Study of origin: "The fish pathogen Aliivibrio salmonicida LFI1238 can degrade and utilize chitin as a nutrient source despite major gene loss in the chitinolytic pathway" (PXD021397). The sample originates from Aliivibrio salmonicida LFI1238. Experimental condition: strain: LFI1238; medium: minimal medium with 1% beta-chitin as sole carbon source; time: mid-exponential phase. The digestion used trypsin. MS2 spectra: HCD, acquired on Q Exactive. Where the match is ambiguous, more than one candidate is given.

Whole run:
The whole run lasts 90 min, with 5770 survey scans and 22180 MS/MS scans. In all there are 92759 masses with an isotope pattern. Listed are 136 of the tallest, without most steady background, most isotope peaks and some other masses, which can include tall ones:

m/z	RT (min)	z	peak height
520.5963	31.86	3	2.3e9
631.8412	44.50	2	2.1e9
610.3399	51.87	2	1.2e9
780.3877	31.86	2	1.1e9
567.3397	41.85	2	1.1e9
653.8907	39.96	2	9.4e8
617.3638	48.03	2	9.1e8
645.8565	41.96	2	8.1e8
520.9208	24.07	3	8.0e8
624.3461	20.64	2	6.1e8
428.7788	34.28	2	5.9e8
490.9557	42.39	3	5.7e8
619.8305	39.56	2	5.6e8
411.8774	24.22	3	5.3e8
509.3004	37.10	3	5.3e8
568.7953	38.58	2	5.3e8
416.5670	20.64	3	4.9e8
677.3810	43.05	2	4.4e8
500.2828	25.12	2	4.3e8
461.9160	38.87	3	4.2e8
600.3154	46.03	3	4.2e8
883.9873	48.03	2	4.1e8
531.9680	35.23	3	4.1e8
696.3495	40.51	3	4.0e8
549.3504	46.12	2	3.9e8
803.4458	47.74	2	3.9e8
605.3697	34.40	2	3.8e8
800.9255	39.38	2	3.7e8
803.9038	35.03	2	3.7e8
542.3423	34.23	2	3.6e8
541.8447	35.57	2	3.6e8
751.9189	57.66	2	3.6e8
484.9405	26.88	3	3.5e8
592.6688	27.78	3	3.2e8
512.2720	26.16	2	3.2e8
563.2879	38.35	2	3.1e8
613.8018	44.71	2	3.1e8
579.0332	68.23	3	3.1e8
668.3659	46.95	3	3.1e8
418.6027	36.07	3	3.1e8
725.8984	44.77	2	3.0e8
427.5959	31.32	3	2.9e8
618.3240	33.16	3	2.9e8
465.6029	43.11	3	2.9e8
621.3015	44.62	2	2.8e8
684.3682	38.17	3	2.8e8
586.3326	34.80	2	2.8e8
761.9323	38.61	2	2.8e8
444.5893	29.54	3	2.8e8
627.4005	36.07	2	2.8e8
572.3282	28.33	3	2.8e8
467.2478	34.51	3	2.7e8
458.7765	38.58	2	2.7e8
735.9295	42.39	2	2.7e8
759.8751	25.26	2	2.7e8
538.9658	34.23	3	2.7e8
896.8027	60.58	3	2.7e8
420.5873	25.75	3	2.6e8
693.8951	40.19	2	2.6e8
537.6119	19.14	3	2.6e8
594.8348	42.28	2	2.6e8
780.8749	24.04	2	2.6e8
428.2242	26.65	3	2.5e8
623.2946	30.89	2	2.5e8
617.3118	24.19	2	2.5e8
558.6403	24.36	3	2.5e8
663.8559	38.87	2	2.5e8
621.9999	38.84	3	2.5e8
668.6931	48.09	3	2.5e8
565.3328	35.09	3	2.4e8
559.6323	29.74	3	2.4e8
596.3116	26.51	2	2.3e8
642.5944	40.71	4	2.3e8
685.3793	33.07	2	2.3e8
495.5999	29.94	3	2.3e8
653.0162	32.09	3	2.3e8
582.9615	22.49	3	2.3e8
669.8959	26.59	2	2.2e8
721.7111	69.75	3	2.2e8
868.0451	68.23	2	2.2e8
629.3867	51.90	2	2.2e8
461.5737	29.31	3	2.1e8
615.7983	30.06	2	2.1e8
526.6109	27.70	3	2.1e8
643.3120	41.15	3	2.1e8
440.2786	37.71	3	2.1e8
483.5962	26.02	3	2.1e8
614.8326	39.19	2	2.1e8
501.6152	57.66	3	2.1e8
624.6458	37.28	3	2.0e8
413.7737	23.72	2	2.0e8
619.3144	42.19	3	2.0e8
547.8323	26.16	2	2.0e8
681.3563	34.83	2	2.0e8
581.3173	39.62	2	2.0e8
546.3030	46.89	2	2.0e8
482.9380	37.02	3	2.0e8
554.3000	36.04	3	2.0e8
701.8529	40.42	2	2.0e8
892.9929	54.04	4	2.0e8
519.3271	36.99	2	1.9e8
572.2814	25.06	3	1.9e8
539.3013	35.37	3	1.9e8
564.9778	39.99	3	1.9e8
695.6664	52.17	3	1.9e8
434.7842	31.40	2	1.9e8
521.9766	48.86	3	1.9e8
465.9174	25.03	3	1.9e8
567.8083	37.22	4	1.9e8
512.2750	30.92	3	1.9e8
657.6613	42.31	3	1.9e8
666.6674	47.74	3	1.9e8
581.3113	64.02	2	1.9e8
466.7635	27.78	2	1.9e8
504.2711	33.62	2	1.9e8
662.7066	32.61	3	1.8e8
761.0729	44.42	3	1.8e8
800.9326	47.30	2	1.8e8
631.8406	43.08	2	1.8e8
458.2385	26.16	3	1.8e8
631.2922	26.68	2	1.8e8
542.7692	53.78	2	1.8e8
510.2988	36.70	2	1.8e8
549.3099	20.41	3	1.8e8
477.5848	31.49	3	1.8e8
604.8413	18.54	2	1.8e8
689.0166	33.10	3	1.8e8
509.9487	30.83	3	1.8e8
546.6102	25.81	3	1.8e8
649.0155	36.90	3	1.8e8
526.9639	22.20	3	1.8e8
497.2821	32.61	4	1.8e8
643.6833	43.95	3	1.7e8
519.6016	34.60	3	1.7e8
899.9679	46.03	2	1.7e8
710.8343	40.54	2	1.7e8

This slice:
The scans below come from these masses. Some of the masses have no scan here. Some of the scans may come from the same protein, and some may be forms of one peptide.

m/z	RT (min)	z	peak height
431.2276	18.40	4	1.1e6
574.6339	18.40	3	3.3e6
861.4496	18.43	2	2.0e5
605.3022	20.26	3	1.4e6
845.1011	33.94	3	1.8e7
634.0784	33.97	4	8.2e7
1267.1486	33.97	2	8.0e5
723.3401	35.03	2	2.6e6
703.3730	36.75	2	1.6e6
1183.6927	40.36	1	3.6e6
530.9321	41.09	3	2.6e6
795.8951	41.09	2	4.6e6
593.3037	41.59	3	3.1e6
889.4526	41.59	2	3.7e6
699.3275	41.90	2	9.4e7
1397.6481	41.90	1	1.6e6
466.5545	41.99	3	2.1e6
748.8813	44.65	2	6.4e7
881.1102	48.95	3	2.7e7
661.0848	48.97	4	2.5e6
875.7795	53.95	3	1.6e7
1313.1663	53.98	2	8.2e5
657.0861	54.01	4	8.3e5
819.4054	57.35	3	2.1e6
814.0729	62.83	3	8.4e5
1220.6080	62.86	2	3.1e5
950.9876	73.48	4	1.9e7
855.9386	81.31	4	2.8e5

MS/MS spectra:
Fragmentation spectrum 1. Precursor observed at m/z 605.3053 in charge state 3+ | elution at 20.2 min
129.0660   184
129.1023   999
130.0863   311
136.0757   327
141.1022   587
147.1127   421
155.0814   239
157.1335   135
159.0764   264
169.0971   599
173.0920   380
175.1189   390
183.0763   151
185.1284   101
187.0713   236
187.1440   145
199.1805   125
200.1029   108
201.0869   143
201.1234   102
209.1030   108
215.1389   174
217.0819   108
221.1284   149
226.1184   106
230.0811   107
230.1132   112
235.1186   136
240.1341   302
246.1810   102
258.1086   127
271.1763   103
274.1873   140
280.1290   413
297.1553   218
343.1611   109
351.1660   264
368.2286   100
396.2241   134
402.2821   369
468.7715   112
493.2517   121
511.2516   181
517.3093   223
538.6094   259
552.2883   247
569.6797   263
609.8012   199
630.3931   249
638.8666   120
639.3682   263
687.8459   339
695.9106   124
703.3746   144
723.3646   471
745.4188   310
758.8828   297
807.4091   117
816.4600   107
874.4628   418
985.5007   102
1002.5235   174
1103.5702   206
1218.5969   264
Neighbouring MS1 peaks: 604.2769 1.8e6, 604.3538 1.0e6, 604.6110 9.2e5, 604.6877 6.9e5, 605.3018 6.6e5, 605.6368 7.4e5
Assignments:
- 175.1189: y1 +R
- 274.1873: y2 +V
- 402.2821: y3 +K
- 517.3093: y4 +D
- 630.3931: y5 +L
- 745.4188: y6 +D
- 874.4628: y7 +E
- 1002.5235: y8 +Q
- 1103.5702: y9 +T
- 552.2883: y9++
- 1218.5969: y10 +D
- 609.8012: y10++
- 687.8459: y12++ +GV
- 723.3646: y13++ +A
- 758.8828: y14++ +A
- 807.4091: y15++ +P
- 538.6094: y15+++
- 201.0869: b2 +EA
- 985.5007: y8-NH3
- 493.2517: y8-NH3++
- 183.0763: b2-H2O
- 280.1290: b3-H2O
- 351.1660: b4-H2O
- 173.0920: a2
- 129.0660: internal AG
- 141.1022: internal AP-CO
- 169.0971: internal AP
- 200.1029: internal AAG
- 217.0819: internal DT
- 230.1132: internal TQ
- 240.1341: internal APA
- 258.1086: internal QE
- 297.1553: internal PAAG
- 343.1611: internal AGVD
- 396.2241: internal PAAGV
- 511.2516: internal PAAGVD
ID: EAPAAGVDTQEDLDKVR
Posterior probability: 0.99
From: 3-deoxy-manno-octulosonate cytidylyltransferase (kdsB, B6ES02)

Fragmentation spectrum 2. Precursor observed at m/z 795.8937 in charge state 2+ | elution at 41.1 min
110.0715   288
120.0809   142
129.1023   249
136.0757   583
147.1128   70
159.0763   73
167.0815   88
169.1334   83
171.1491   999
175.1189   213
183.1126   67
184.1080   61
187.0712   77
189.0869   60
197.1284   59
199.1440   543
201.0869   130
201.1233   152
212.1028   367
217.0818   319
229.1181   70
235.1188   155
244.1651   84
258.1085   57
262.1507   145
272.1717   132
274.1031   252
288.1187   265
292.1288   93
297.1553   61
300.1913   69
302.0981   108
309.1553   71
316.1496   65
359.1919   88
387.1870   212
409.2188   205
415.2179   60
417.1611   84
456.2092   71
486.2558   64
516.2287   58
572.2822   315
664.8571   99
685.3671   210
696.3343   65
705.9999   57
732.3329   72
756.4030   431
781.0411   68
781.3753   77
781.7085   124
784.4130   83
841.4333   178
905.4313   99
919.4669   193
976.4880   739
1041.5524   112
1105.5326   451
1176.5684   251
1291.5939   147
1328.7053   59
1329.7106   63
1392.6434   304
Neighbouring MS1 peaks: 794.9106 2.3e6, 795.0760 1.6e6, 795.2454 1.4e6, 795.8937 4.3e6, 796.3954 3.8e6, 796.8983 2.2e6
Assignments:
- 175.1189: y1 +R
- 262.1507: y2 +S
- 409.2188: y3 +F
- 572.2822: y4 +Y
- 685.3671: y5 +L
- 756.4030: y6 +A
- 919.4669: y7 +Y
- 976.4880: y8 +G
- 1105.5326: y9 +E
- 1176.5684: y10 +A
- 1291.5939: y11 +D
- 1392.6434: y12 +T
- 199.1440: b2 +VV
- 300.1913: b3 +T
- 415.2179: b4 +D
- 486.2558: b5 +A
- 171.1491: a2
- 159.0763: internal DA-CO
- 183.1126: internal VT-H2O
- 187.0712: internal DA
- 189.0869: internal TD-CO
- 201.0869: internal AE
- 201.1233: internal VT
- 217.0818: internal TD
- 258.1085: internal AEG
- 288.1187: internal TDA
- 292.1288: internal GYA
- 316.1496: internal VTD
- 387.1870: internal VTDA
- 417.1611: internal TDAE
- 120.0809: imm(F)
- 136.0757: imm(Y)
ID: VVTDAEGYALYFSR
Posterior probability: 0.99
From: 3-deoxy-manno-octulosonate cytidylyltransferase (kdsB, B6ES02)

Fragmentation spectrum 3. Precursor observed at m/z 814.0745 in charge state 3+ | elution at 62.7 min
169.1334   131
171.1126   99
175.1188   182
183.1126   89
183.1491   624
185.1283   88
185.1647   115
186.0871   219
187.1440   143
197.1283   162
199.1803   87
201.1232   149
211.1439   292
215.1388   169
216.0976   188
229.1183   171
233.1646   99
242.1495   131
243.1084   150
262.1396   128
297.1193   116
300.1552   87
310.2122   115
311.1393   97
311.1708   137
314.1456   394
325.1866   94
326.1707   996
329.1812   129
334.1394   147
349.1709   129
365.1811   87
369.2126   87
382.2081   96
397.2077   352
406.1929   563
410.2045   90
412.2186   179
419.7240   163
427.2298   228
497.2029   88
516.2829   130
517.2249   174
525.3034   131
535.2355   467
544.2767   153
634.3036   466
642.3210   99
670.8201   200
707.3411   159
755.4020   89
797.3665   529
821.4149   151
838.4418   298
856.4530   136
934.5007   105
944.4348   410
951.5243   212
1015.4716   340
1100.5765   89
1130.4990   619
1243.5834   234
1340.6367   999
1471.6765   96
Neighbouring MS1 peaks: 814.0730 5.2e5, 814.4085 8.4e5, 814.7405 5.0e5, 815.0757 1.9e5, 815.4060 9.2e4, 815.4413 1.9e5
Assignments:
- 262.1396: y2 +DK
- 349.1709: y3 +S
- 406.1929: y4 +G
- 535.2355: y5 +E
- 634.3036: y6 +V
- 797.3665: y7 +Y
- 944.4348: y8 +F
- 1015.4716: y9 +A
- 1130.4990: y10 +D
- 1243.5834: y11 +L
- 1340.6367: y12 +P
- 670.8201: y12++
- 1471.6765: y13 +M
- 186.0871: b2 +AN
- 314.1456: b3 +Q
- 427.2298: b4 +L
- 642.3210: b6 +SQ
- 755.4020: b7 +L
- 856.4530: b8 +T
- 1100.5765: b10 +LM
- 517.2249: y5-H2O
- 297.1193: b3-NH3
- 410.2045: b4-NH3
- 838.4418: b8-H2O
- 951.5243: b9-H2O
- 183.1126: internal LS-H2O
- 183.1491: internal PL-CO
- 187.1440: internal LT-CO
- 197.1283: internal LT-H2O
- 201.1232: internal LS
- 211.1439: internal PL
- 215.1388: internal LT
- 216.0976: internal SQ
- 229.1183: internal LD
- 242.1495: internal QL
- 243.1084: internal NQ
- 300.1552: internal LDA
- 311.1393: internal FY
- 311.1708: internal QLS-H2O
- 326.1707: internal PLD
- 329.1812: internal QLS
- 334.1394: internal DAF
- 397.2077: internal PLDA
- 497.2029: internal DAFY
- 544.2767: internal PLDAF
- 707.3411: internal PLDAFY
ID: ANQLSQLTLMPLDAFYVEGSDK
Posterior probability: 0.99
From: Cytochrome c (VSAL_II0462, B6ER86)

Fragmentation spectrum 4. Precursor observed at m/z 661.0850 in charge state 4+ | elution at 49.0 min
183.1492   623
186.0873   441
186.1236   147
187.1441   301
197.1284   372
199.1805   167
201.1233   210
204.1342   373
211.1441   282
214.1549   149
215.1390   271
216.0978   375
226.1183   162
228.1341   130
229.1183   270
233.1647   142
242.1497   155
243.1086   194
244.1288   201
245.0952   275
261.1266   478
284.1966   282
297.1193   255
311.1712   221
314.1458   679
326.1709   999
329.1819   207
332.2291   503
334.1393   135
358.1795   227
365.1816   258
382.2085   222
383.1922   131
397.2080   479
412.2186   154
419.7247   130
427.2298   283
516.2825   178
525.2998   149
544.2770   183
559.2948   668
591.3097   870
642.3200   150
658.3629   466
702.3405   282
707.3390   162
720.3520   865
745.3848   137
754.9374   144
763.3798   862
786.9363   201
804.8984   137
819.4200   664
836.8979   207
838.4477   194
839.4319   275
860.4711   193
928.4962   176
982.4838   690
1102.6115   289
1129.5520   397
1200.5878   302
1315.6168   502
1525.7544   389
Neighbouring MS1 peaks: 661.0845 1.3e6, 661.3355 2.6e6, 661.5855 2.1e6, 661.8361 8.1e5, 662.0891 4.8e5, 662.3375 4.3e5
Relative to scan 3, this peptide measures about 201.11 Da heavier. Shared peaks include that scan's b2, b3, b4 and b6.
Assignments:
- 204.1342: y2 +GK
- 332.2291: y3 +K
- 591.3097: y6 +GSD
- 720.3520: y7 +E
- 819.4200: y8 +V
- 982.4838: y9 +Y
- 1129.5520: y10 +F
- 1200.5878: y11 +A
- 1315.6168: y12 +D
- 1525.7544: y14 +PL
- 763.3798: y14++
- 836.8979: y15++ +M[+15.9949]
- 186.0873: b2 +AN
- 314.1458: b3 +Q
- 427.2298: b4 +L
- 642.3200: b6 +SQ
- 186.1236: y2-H2O
- 516.2825: y5-H2O
- 702.3405: y7-H2O
- 804.8984: y15-CH4SO++
- 297.1193: b3-NH3
- 838.4477: b8-H2O
- 839.4319: b8-NH3
- 183.1492: internal PL-CO
- 187.1441: internal LT-CO
- 197.1284: internal LT-H2O
- 201.1233: internal LS
- 211.1441: internal PL
- 214.1549: internal QL-CO
- 215.1390: internal LT
- 216.0978: internal SQ
- 229.1183: internal LD
- 242.1497: internal QL
- 243.1086: internal NQ
- 244.1288: internal DK
- 245.0952: internal M[+15.9949]P
- 261.1266: internal LM[+15.9949]
- 311.1712: internal QLS-H2O
- 326.1709: internal PLD
- 329.1819: internal QLS
- 334.1393: internal DAF
- 358.1795: internal LM[+15.9949]P
- 397.2080: internal PLDA
- 544.2770: internal PLDAF
- 707.3390: internal PLDAFY
ID: ANQLSQLTLM[+15.9949]PLDAFYVEGSDKGK
Posterior probability: 0.99
From: Cytochrome c (VSAL_II0462, B6ER86)

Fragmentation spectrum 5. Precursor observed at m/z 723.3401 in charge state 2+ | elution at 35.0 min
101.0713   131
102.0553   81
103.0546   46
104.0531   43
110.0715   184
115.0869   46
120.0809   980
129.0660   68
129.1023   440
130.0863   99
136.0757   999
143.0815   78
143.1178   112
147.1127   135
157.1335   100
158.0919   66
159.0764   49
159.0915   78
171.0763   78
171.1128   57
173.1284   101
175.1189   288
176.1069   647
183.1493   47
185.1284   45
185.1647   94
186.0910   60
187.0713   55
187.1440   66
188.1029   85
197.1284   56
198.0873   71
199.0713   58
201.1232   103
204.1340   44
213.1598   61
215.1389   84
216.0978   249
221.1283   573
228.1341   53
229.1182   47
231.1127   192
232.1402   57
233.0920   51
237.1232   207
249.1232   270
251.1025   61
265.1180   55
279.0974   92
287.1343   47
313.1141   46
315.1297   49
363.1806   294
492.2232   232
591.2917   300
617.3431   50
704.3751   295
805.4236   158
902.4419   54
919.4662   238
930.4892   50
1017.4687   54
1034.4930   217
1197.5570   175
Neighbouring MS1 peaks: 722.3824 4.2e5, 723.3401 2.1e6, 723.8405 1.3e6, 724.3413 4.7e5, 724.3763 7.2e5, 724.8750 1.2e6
Assignments:
- 175.1189: y1 +R
- 363.1806: y3 +GM
- 492.2232: y4 +E
- 591.2917: y5 +V
- 704.3751: y6 +L
- 805.4236: y7 +T
- 919.4662: y8 +N
- 1034.4930: y9 +D
- 1197.5570: y10 +Y
- 249.1232: b2 +FT
- 158.0919: y1-NH3
- 902.4419: y8-NH3
- 1017.4687: y9-NH3
- 231.1127: b2-H2O
- 221.1283: a2
- 159.0764: internal EG-CO
- 185.1647: internal LV-CO
- 187.0713: internal EG
- 187.1440: internal TL-CO
- 188.1029: internal NT-CO
- 197.1284: internal TL-H2O
- 198.0873: internal NT-H2O
- 201.1232: internal VE-CO
- 213.1598: internal LV
- 215.1389: internal TL
- 216.0978: internal NT
- 229.1182: internal VE
- 237.1232: internal TY-CO
- 251.1025: internal YD-CO
- 265.1180: internal TY
- 279.0974: internal YD
- 102.0553: imm(E)
- 104.0531: imm(M)
- 120.0809: imm(F)
- 136.0757: imm(Y)
ID: FTYDNTLVEGMR
Posterior probability: 0.99
From: Ribosome-binding factor A (rbfA, B6ENE3)

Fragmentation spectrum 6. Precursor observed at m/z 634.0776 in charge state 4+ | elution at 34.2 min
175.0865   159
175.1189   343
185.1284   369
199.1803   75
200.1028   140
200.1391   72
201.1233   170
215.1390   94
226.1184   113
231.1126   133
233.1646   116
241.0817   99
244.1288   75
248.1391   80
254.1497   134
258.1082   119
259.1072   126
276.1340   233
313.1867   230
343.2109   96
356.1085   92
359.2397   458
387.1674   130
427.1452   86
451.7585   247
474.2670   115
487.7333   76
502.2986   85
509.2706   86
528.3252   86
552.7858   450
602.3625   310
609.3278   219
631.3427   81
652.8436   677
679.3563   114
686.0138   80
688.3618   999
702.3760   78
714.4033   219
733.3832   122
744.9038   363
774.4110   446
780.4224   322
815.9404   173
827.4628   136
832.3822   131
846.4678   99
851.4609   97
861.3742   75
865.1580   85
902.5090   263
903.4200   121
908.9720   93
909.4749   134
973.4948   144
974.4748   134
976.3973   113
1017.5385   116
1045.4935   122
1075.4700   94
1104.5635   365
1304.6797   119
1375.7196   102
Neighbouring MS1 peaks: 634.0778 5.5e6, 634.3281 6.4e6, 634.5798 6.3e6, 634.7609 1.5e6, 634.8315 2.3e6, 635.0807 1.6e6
Assignments:
- 175.1189: y1 +R
- 359.2397: y3 +AI
- 474.2670: y4 +D
- 602.3625: y5 +K
- 774.4110: y7 +GD
- 902.5090: y8 +K
- 451.7585: y8++
- 1017.5385: y9 +D
- 509.2706: y9++
- 1104.5635: y10 +S
- 552.7858: y10++
- 609.3278: y11++ +I
- 1304.6797: y12 +S
- 652.8436: y12++
- 1375.7196: y13 +A
- 688.3618: y13++
- 744.9038: y14++ +L
- 780.4224: y15++ +A
- 815.9404: y16++ +A
- 851.4609: y17++ +A
- 973.4948: y19++ +ED
- 185.1284: b2 +LA
- 313.1867: b3 +Q
- 832.3822: b7
- 903.4200: b8 +A
- 1045.4935: b10 +AA
- 679.3563: y13-H2O++
- 200.1028: internal AQ
- 201.1233: internal SI
- 244.1288: internal DK
- 248.1391: internal QF-CO
- 258.1082: internal QE
- 276.1340: internal QF
ID: LAQFQEDAAALASISDKGDKDAIR
Posterior probability: 0.99
From: Cytochrome c (VSAL_II0462, B6ER86)

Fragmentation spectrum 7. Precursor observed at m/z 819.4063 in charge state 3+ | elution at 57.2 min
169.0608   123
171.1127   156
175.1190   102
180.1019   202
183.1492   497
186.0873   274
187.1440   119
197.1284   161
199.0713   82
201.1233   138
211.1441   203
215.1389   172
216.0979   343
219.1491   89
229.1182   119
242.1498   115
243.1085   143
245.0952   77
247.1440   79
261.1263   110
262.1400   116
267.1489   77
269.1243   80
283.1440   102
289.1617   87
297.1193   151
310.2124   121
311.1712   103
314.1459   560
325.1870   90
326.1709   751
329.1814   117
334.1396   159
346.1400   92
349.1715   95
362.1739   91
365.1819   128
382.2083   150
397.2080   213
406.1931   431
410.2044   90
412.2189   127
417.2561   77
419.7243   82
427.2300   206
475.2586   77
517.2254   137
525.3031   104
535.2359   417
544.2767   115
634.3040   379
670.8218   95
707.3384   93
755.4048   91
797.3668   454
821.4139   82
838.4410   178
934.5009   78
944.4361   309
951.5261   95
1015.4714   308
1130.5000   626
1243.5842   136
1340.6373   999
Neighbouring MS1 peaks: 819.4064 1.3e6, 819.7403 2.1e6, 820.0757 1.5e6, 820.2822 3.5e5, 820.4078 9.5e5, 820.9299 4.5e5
Compared with scan 3, this peptide measures about 16.00 Da heavier. The peaks in common include scan 3's y6, y7, y8, y9, y10, y11, y12 and y12++.
Assignments:
- 262.1400: y2 +DK
- 349.1715: y3 +S
- 406.1931: y4 +G
- 535.2359: y5 +E
- 634.3040: y6 +V
- 797.3668: y7 +Y
- 944.4361: y8 +F
- 1015.4714: y9 +A
- 1130.5000: y10 +D
- 1243.5842: y11 +L
- 1340.6373: y12 +P
- 670.8218: y12++
- 186.0873: b2 +AN
- 314.1459: b3 +Q
- 427.2300: b4 +L
- 755.4048: b7 +SQL
- 517.2254: y5-H2O
- 169.0608: b2-NH3
- 297.1193: b3-NH3
- 410.2044: b4-NH3
- 838.4410: b8-H2O
- 951.5261: b9-H2O
- 183.1492: internal PL-CO
- 187.1440: internal LT-CO
- 197.1284: internal LT-H2O
- 201.1233: internal LS
- 211.1441: internal PL
- 215.1389: internal LT
- 216.0979: internal SQ
- 229.1182: internal LD
- 242.1498: internal QL
- 243.1085: internal NQ
- 245.0952: internal M[+15.9949]P
- 261.1263: internal LM[+15.9949]
- 311.1712: internal QLS-H2O
- 326.1709: internal PLD
- 329.1814: internal QLS
- 334.1396: internal DAF
- 362.1739: internal TLM[+15.9949]
- 397.2080: internal PLDA
- 475.2586: internal LTLM[+15.9949]
- 544.2767: internal PLDAF
- 707.3384: internal PLDAFY
ID: ANQLSQLTLM[+15.9949]PLDAFYVEGSDK
Posterior probability: 0.99
From: Cytochrome c (VSAL_II0462, B6ER86)

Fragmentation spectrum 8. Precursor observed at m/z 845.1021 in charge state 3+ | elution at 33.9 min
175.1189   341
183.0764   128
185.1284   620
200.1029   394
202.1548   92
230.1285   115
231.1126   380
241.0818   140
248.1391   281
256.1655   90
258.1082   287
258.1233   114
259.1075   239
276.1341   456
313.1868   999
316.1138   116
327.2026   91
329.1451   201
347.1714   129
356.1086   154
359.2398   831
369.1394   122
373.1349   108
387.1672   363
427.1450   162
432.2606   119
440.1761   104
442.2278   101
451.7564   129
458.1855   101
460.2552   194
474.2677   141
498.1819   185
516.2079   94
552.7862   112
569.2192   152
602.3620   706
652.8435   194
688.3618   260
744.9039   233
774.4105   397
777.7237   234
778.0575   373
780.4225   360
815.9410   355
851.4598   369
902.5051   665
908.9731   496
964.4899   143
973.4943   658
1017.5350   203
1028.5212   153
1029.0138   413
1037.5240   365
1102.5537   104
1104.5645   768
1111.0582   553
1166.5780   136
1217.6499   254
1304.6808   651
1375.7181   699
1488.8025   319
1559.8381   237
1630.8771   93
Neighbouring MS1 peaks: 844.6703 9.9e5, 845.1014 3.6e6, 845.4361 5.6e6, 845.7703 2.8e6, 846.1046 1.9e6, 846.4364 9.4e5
Same neutral mass as scan 6, in a different charge state and at about the same time. Recurring here: scan 6's y12++, y13, y13++, y14++, y15++, y16++, y17++ and y19++.
Assignments:
- 175.1189: y1 +R
- 359.2398: y3 +AI
- 474.2677: y4 +D
- 602.3620: y5 +K
- 774.4105: y7 +GD
- 902.5051: y8 +K
- 451.7564: y8++
- 1017.5350: y9 +D
- 1104.5645: y10 +S
- 552.7862: y10++
- 1217.6499: y11 +I
- 1304.6808: y12 +S
- 652.8435: y12++
- 1375.7181: y13 +A
- 688.3618: y13++
- 1488.8025: y14 +L
- 744.9039: y14++
- 1559.8381: y15 +A
- 780.4225: y15++
- 1630.8771: y16 +A
- 815.9410: y16++
- 851.4598: y17++ +A
- 973.4943: y19++ +ED
- 1037.5240: y20++ +Q
- 1111.0582: y21++ +F
- 185.1284: b2 +LA
- 313.1868: b3 +Q
- 460.2552: b4 +F
- 964.4899: y19-H2O++
- 1028.5212: y20-H2O++
- 1029.0138: y20-NH3++
- 1102.5537: y21-NH3++
- 1166.5780: y22-NH3++
- 432.2606: a4
- 200.1029: internal AQ
- 248.1391: internal QF-CO
- 256.1655: internal AAL
- 258.1082: internal QE
- 276.1341: internal QF
- 316.1138: internal EDA
- 327.2026: internal AAAL
- 329.1451: internal DAAA
- 347.1714: internal AQF
- 373.1349: internal QED
ID: LAQFQEDAAALASISDKGDKDAIR
Posterior probability: 0.99
From: Cytochrome c (VSAL_II0462, B6ER86)

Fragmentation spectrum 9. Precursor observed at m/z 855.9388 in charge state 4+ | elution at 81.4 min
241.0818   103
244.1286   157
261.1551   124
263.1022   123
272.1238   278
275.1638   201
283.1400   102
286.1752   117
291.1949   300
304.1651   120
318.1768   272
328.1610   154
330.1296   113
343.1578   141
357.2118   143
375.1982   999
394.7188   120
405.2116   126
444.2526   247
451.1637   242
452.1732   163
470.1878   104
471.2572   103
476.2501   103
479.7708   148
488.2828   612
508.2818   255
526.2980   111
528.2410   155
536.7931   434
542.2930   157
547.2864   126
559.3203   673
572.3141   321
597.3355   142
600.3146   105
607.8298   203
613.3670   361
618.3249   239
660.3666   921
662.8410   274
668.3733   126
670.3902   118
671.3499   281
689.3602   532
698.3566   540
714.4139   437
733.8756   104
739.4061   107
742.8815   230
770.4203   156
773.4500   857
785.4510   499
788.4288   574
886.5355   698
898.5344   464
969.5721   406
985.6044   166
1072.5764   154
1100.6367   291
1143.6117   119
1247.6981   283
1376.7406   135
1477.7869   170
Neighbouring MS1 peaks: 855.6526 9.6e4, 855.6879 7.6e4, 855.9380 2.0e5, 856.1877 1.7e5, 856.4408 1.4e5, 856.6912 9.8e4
Assignments: none
ID: unidentified
Several fragments fit a peptide of similar m/z: FGVTAAAAVVAGGAAAEAAEEQTEFDVILTAIGGNK, charge 4, m/z 855.69; its peaks: y2 261.1551, b3 304.1651, y3 318.1768, y4 375.1982, b4 405.2116, b5 476.2501, y5 488.2828, b6 547.2864, y6 559.3203, b7 618.3249, y7 660.3666, b8 689.3602, y8 773.4500, b9 788.4288, y9 886.5355, y10 985.6044, b13 1072.5764, y11 1100.6367, b14 1143.6117, y12 1247.6981, y13 1376.7406, y14 1477.7869

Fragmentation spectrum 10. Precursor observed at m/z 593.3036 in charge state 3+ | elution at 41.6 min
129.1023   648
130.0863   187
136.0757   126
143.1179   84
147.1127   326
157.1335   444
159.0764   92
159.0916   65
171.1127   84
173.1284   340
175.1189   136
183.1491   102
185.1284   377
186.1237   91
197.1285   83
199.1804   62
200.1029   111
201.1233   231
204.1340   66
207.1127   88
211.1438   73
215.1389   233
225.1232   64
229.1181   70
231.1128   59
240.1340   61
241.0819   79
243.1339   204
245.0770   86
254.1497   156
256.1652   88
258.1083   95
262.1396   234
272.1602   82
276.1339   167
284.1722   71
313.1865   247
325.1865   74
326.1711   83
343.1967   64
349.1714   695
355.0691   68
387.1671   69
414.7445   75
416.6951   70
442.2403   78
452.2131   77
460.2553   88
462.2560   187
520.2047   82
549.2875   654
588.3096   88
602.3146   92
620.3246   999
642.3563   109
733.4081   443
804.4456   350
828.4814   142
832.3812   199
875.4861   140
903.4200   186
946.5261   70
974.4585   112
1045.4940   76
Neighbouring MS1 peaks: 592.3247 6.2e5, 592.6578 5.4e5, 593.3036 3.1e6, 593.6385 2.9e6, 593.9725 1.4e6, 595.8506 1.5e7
Compared with scan 6, this peptide measures about 755.39 Da lighter. Shared peaks include scan 6's b2, b3, b7, b8 and b10. Shifted by that mass: scan 6's y8 to 147.1127 (y1 here), y9 to 262.1396 (y2 here), y10 to 349.1714 (y3 here), y12 to 549.2875 (y5 here), y13 to 620.3246 (y6 here).
Assignments:
- 147.1127: y1 +K
- 262.1396: y2 +D
- 349.1714: y3 +S
- 462.2560: y4 +I
- 549.2875: y5 +S
- 620.3246: y6 +A
- 733.4081: y7 +L
- 804.4456: y8 +A
- 875.4861: y9 +A
- 946.5261: y10 +A
- 185.1284: b2 +LA
- 313.1865: b3 +Q
- 460.2553: b4 +F
- 588.3096: b5 +Q
- 832.3812: b7 +ED
- 903.4200: b8 +A
- 974.4585: b9 +A
- 1045.4940: b10 +A
- 129.1023: y1-H2O
- 130.0863: y1-NH3
- 602.3146: y6-H2O
- 442.2403: b4-H2O
- 157.1335: a2
- 159.0764: internal AS
- 173.1284: internal SI-CO
- 200.1029: internal AQ
- 201.1233: internal SI
- 245.0770: internal ED
- 254.1497: internal LAS-H2O
- 256.1652: internal AAL
- 258.1083: internal QE
- 272.1602: internal LAS
- 276.1339: internal QF
- 343.1967: internal ALAS
- 520.2047: internal FQED
ID: LAQFQEDAAALASISDK
Posterior probability: 0.99
From: Cytochrome c (VSAL_II0462, B6ER86)

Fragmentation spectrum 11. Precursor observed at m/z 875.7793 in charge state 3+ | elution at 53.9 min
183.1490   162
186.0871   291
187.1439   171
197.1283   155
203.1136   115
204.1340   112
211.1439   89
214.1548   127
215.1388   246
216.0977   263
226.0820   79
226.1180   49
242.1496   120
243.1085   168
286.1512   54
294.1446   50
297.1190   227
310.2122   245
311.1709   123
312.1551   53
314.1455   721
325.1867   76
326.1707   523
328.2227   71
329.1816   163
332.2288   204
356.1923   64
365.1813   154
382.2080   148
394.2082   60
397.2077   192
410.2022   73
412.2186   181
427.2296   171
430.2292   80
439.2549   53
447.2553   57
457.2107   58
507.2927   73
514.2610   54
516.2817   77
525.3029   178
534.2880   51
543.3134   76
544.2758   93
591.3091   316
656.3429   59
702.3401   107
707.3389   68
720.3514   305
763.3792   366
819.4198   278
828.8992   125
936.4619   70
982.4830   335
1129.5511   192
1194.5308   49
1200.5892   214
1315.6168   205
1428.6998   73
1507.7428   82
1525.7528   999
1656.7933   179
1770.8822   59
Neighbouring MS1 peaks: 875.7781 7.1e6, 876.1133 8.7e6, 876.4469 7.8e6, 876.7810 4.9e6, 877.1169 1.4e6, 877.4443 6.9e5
Against scan 4, the neutral mass is about 15.99 Da lighter. The peaks in common include that scan's y7, y8, y9, y10, y11, y12, y14 and y14++. Moved by the same mass, divided by the ion's charge: scan 4's y15++ to 828.8992.
Assignments:
- 204.1340: y2 +GK
- 332.2288: y3 +K
- 447.2553: y4 +D
- 534.2880: y5 +S
- 591.3091: y6 +G
- 720.3514: y7 +E
- 819.4198: y8 +V
- 982.4830: y9 +Y
- 1129.5511: y10 +F
- 1200.5892: y11 +A
- 1315.6168: y12 +D
- 1428.6998: y13 +L
- 1525.7528: y14 +P
- 763.3792: y14++
- 1656.7933: y15 +M
- 828.8992: y15++
- 186.0871: b2 +AN
- 314.1455: b3 +Q
- 427.2296: b4 +L
- 514.2610: b5 +S
- 430.2292: y4-NH3
- 516.2817: y5-H2O
- 702.3401: y7-H2O
- 1507.7428: y14-H2O
- 297.1190: b3-NH3
- 410.2022: b4-NH3
- 286.1512: a3
- 183.1490: internal PL-CO
- 187.1439: internal LT-CO
- 197.1283: internal LT-H2O
- 211.1439: internal PL
- 214.1548: internal QL-CO
- 215.1388: internal LT
- 216.0977: internal SQ
- 242.1496: internal QL
- 243.1085: internal NQ
- 310.2122: internal LTL-H2O
- 311.1709: internal QLS-H2O
- 326.1707: internal PLD
- 328.2227: internal LTL
- 329.1816: internal QLS
- 356.1923: internal NQL
- 397.2077: internal PLDA
- 457.2107: internal MPLD
- 544.2758: internal PLDAF
- 707.3389: internal PLDAFY
ID: ANQLSQLTLMPLDAFYVEGSDKGK
Posterior probability: 0.99
From: Cytochrome c (VSAL_II0462, B6ER86)

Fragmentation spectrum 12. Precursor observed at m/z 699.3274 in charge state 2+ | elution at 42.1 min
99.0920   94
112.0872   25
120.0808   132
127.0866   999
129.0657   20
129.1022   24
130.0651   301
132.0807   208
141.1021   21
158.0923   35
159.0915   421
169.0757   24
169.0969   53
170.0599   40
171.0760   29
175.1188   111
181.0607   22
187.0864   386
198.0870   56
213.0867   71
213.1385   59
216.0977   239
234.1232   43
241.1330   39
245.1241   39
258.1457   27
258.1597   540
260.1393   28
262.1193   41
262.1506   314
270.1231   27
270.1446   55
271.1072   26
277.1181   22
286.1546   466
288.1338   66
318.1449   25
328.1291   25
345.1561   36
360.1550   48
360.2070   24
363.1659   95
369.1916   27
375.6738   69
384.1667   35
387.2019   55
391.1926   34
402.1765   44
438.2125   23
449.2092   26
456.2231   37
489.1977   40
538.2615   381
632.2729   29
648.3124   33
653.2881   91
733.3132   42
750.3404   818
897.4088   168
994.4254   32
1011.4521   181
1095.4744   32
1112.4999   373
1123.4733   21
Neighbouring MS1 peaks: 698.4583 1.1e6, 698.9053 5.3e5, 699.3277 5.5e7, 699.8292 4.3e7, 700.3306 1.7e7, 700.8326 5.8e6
Assignments:
- 175.1188: y1 +R
- 262.1506: y2 +S
- 391.1926: y3 +E
- 538.2615: y4 +F
- 653.2881: y5 +D
- 750.3404: y6 +P
- 375.6738: y6++
- 897.4088: y7 +F
- 449.2092: y7++
- 1011.4521: y8 +N
- 1112.4999: y9 +T
- 286.1546: b2 +VW
- 387.2019: b3 +T
- 648.3124: b5 +NF
- 158.0923: y1-NH3
- 245.1241: y2-NH3
- 318.1449: y5-H2O++
- 733.3132: y6-NH3
- 994.4254: y8-NH3
- 1095.4744: y9-NH3
- 369.1916: b3-H2O
- 258.1597: a2
- 198.0870: internal TN-H2O
- 213.0867: internal PD
- 216.0977: internal TN
- 234.1232: internal NF-CO
- 260.1393: internal WT-CO
- 262.1193: internal NF
- 270.1231: internal WT-H2O
- 277.1181: internal FE
- 288.1338: internal WT
- 345.1561: internal TNF-H2O
- 360.1550: internal FPD
- 363.1659: internal TNF
- 384.1667: internal WTN-H2O
- 402.1765: internal WTN
- 489.1977: internal PDFE
- 112.0872: imm(R-NH3)
- 120.0808: imm(F)
- 159.0915: imm(W)
ID: VWTNFPDFESR
Posterior probability: 0.98
From: Cytochrome c (VSAL_II0462, B6ER86)

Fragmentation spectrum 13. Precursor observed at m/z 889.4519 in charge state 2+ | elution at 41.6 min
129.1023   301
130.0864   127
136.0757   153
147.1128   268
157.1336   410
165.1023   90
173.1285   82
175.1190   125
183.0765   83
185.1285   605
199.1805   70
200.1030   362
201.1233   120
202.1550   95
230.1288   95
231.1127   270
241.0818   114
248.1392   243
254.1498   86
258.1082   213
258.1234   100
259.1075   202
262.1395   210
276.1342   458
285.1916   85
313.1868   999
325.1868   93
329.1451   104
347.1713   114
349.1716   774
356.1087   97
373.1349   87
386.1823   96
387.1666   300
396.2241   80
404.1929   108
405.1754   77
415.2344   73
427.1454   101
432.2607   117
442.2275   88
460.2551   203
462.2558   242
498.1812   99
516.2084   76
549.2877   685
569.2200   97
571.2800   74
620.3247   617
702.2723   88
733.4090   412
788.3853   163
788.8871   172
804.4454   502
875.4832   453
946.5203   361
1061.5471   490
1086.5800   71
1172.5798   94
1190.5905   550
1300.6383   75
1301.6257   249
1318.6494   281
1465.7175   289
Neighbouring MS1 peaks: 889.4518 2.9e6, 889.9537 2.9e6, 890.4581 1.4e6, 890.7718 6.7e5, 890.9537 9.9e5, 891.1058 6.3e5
Same neutral mass as scan 10, in a different charge state and at about the same time. Recurring here: that scan's y3, y4, y5, y6, y7, y8, y9 and y10.
Assignments:
- 147.1128: y1 +K
- 262.1395: y2 +D
- 349.1716: y3 +S
- 462.2558: y4 +I
- 549.2877: y5 +S
- 620.3247: y6 +A
- 733.4090: y7 +L
- 804.4454: y8 +A
- 875.4832: y9 +A
- 946.5203: y10 +A
- 1061.5471: y11 +D
- 1190.5905: y12 +E
- 1318.6494: y13 +Q
- 1465.7175: y14 +F
- 185.1285: b2 +LA
- 313.1868: b3 +Q
- 460.2551: b4 +F
- 129.1023: y1-H2O
- 130.0864: y1-NH3
- 1172.5798: y12-H2O
- 1300.6383: y13-H2O
- 1301.6257: y13-NH3
- 788.3853: y15-H2O++
- 157.1336: a2
- 285.1916: a3
- 432.2607: a4
- 173.1285: internal SI-CO
- 200.1030: internal AQ
- 201.1233: internal SI
- 248.1392: internal QF-CO
- 258.1082: internal QE
- 276.1342: internal QF
- 329.1451: internal DAAA
- 347.1713: internal AQF
- 373.1349: internal QED
- 387.1666: internal FQE-H2O
- 404.1929: internal QFQ
- 405.1754: internal FQE
- 788.8871: y15-H2O++ 13C
ID: LAQFQEDAAALASISDK
Posterior probability: 0.99
From: Cytochrome c (VSAL_II0462, B6ER86)

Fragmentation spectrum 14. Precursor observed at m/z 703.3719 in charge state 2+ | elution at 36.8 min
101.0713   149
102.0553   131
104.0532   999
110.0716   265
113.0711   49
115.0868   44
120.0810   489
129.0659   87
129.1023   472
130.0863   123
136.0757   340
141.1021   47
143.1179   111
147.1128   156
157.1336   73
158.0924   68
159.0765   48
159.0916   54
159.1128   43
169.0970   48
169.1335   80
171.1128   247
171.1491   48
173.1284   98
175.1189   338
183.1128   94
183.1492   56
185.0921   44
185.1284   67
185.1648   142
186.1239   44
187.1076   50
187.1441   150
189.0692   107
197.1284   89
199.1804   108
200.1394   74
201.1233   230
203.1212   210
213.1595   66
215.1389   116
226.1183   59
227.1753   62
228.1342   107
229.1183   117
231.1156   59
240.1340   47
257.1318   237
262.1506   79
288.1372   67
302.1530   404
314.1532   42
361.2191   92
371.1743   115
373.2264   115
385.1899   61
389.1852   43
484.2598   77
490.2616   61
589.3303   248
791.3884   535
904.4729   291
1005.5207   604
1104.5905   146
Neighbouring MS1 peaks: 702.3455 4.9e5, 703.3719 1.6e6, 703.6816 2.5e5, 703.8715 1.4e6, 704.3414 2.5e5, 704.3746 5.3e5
Assignments:
- 175.1189: y1 +R
- 262.1506: y2 +S
- 361.2191: y3 +V
- 490.2616: y4 +E
- 589.3303: y5 +V
- 791.3884: y7 +SD
- 904.4729: y8 +I
- 1005.5207: y9 +T
- 1104.5905: y10 +V
- 171.1128: b2 +IG
- 302.1530: b3 +M
- 158.0924: y1-NH3
- 484.2598: b5-H2O
- 143.1179: a2
- 159.1128: internal VS-CO
- 169.0970: internal VS-H2O
- 173.1284: internal VT-CO
- 183.1128: internal VT-H2O
- 187.1076: internal VS
- 187.1441: internal TI-CO
- 189.0692: internal GM
- 197.1284: internal TI-H2O
- 201.1233: internal VT
- 203.1212: internal MV-CO
- 215.1389: internal TI
- 229.1183: internal VE
- 231.1156: internal MV
- 288.1372: internal GMV
- 389.1852: internal GMVT
- 102.0553: imm(E)
- 104.0532: imm(M)
ID: IGMVTISDVEVSR
Posterior probability: 0.99
From: Ribosome-binding factor A (rbfA, B6ENE3)

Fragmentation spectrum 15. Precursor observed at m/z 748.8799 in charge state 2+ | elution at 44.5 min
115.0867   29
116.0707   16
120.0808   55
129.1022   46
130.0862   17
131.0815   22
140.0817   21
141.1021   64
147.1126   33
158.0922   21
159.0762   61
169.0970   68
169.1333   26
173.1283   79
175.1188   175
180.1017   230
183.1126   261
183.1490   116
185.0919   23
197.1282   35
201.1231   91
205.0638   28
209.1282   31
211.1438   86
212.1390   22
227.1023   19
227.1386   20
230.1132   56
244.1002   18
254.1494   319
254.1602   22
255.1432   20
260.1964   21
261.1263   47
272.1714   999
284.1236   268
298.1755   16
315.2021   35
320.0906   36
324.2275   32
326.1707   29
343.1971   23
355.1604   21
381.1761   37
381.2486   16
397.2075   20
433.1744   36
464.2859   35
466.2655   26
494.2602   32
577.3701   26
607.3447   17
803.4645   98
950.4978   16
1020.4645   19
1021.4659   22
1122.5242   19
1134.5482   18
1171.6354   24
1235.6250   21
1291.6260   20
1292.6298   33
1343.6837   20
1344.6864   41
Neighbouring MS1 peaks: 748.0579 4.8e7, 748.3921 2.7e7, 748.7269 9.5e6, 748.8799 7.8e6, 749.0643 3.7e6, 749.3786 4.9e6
Assignments: none
ID: no confident match
Several fragments fit a peptide of similar m/z: IM[+15.9949]GDLM[+15.9949]PELGFLK, charge 2, m/z 748.38; its peaks: y1 147.1126, y2 260.1964, b2 261.1263, b4 433.1744, y4 464.2859, y5 577.3701, y7 803.4645, y8 950.4978

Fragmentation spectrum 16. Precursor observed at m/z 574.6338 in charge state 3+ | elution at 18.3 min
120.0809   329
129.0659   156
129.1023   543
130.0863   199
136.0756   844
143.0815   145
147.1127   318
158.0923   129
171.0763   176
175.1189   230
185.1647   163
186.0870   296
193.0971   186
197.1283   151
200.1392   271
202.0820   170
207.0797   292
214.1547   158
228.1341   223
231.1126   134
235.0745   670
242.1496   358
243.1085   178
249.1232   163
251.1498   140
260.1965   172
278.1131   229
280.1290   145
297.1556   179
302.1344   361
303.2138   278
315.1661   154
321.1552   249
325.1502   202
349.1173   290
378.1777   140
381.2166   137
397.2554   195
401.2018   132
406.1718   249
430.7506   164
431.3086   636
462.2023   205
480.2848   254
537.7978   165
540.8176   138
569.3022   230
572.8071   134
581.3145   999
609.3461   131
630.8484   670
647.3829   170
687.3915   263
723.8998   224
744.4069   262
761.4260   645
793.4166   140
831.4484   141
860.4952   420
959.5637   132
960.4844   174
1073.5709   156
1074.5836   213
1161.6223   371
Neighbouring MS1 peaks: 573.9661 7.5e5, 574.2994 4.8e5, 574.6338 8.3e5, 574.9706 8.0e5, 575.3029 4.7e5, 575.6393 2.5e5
Assignments:
- 147.1127: y1 +K
- 303.2138: y2 +R
- 431.3086: y3 +K
- 647.3829: y5 +TD
- 761.4260: y6 +N
- 381.2166: y6++
- 860.4952: y7 +V
- 430.7506: y7++
- 959.5637: y8 +V
- 480.2848: y8++
- 1074.5836: y9 +D
- 537.7978: y9++
- 1161.6223: y10 +S
- 581.3145: y10++
- 630.8484: y11++ +V
- 687.3915: y12++ +L
- 744.4069: y13++ +N
- 235.0745: b2 +M[+15.9949]S
- 349.1173: b3 +N
- 462.2023: b4 +L
- 129.1023: y1-H2O
- 130.0863: y1-NH3
- 572.8071: y10-NH3++
- 171.0763: b2-CH4SO
- 207.0797: a2
- 200.1392: internal NL-CO
- 202.0820: internal SN
- 228.1341: internal NL
- 297.1556: internal SNL-H2O
- 302.1344: internal VSD
- 315.1661: internal SNL
- 401.2018: internal VSDV
ID: M[+15.9949]SNLVSDVVNTDKRK
Posterior probability: 0.99
From: Ribosome-binding factor A (rbfA, B6ENE3)

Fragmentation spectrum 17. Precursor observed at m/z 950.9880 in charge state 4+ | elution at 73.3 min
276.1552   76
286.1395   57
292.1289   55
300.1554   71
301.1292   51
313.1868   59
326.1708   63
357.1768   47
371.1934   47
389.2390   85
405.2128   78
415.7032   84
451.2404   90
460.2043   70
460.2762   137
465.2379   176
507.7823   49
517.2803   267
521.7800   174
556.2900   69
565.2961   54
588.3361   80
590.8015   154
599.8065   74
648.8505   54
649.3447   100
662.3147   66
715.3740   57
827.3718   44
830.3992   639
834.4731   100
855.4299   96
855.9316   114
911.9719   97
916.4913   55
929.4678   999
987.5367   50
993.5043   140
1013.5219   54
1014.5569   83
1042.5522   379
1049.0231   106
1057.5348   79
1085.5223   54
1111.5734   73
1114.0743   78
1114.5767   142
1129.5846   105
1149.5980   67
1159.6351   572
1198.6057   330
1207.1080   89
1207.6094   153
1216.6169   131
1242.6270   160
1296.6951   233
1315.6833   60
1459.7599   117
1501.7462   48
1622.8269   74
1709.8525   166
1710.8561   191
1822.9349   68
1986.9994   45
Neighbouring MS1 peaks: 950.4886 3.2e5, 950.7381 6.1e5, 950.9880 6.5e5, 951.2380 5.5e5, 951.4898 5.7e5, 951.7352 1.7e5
Assignments: none
ID: no reliable match
Several fragments fit a peptide of similar m/z: TTIRNEDVISSVADALQYISYYHPLDFVQALEK, charge 4, m/z 950.49; its peaks: y2 276.1552, y3 389.2390, y4 460.2762, y5 588.3361, b6 715.3740, b7 830.3992, y7 834.4731, b8 929.4678, b9 1042.5522, b10 1129.5846, y10 1159.6351, b11 1216.6169, y11 1296.6951, b12 1315.6833, y12 1459.7599, b14 1501.7462, y13 1622.8269, y14 1709.8525, y15 1822.9349

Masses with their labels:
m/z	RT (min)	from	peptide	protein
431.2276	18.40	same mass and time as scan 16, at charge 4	M[+15.9949]SNLVSDVVNTDKRK	rbfA
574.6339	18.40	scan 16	M[+15.9949]SNLVSDVVNTDKRK	rbfA
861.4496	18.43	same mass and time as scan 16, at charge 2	M[+15.9949]SNLVSDVVNTDKRK	rbfA
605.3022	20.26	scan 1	EAPAAGVDTQEDLDKVR	kdsB
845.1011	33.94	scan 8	LAQFQEDAAALASISDKGDKDAIR	Cytochrome c (B6ER86)
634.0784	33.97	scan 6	LAQFQEDAAALASISDKGDKDAIR	Cytochrome c (B6ER86)
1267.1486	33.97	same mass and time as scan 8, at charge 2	LAQFQEDAAALASISDKGDKDAIR	Cytochrome c (B6ER86)
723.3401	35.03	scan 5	FTYDNTLVEGMR	rbfA
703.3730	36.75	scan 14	IGMVTISDVEVSR	rbfA
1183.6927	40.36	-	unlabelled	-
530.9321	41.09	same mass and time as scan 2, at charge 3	VVTDAEGYALYFSR	kdsB
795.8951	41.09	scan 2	VVTDAEGYALYFSR	kdsB
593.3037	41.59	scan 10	LAQFQEDAAALASISDK	Cytochrome c (B6ER86)
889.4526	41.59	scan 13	LAQFQEDAAALASISDK	Cytochrome c (B6ER86)
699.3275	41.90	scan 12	VWTNFPDFESR	Cytochrome c (B6ER86)
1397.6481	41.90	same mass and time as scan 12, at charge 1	VWTNFPDFESR	Cytochrome c (B6ER86)
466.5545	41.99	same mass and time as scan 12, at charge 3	VWTNFPDFESR	Cytochrome c (B6ER86)
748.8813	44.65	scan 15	unlabelled	-
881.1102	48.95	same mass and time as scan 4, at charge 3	ANQLSQLTLM[+15.9949]PLDAFYVEGSDKGK	Cytochrome c (B6ER86)
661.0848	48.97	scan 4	ANQLSQLTLM[+15.9949]PLDAFYVEGSDKGK	Cytochrome c (B6ER86)
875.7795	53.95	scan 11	ANQLSQLTLMPLDAFYVEGSDKGK	Cytochrome c (B6ER86)
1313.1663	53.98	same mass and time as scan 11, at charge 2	ANQLSQLTLMPLDAFYVEGSDKGK	Cytochrome c (B6ER86)
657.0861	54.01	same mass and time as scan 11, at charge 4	ANQLSQLTLMPLDAFYVEGSDKGK	Cytochrome c (B6ER86)
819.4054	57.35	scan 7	ANQLSQLTLM[+15.9949]PLDAFYVEGSDK	Cytochrome c (B6ER86)
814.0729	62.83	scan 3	ANQLSQLTLMPLDAFYVEGSDK	Cytochrome c (B6ER86)
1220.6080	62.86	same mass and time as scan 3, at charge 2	ANQLSQLTLMPLDAFYVEGSDK	Cytochrome c (B6ER86)
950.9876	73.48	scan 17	unlabelled	-
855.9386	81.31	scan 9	unlabelled	-

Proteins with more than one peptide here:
- Scans 1 and 2: 2 peptides of 3-deoxy-manno-octulosonate cytidylyltransferase (kdsB, B6ES02). These scans cover residues 144-157 and 228-244 of its 249 residues.
- Scans 3, 4, 6, 7, 8, 10, 11, 12 and 13: 5 peptides of Cytochrome c (VSAL_II0462, B6ER86). These scans cover residues 71-94 and 101-135 of its 155 residues.
- Scans 5, 14 and 16: 3 peptides of Ribosome-binding factor A (rbfA, B6ENE3). These scans cover residues 32-44 and 95-121 of its 135 residues.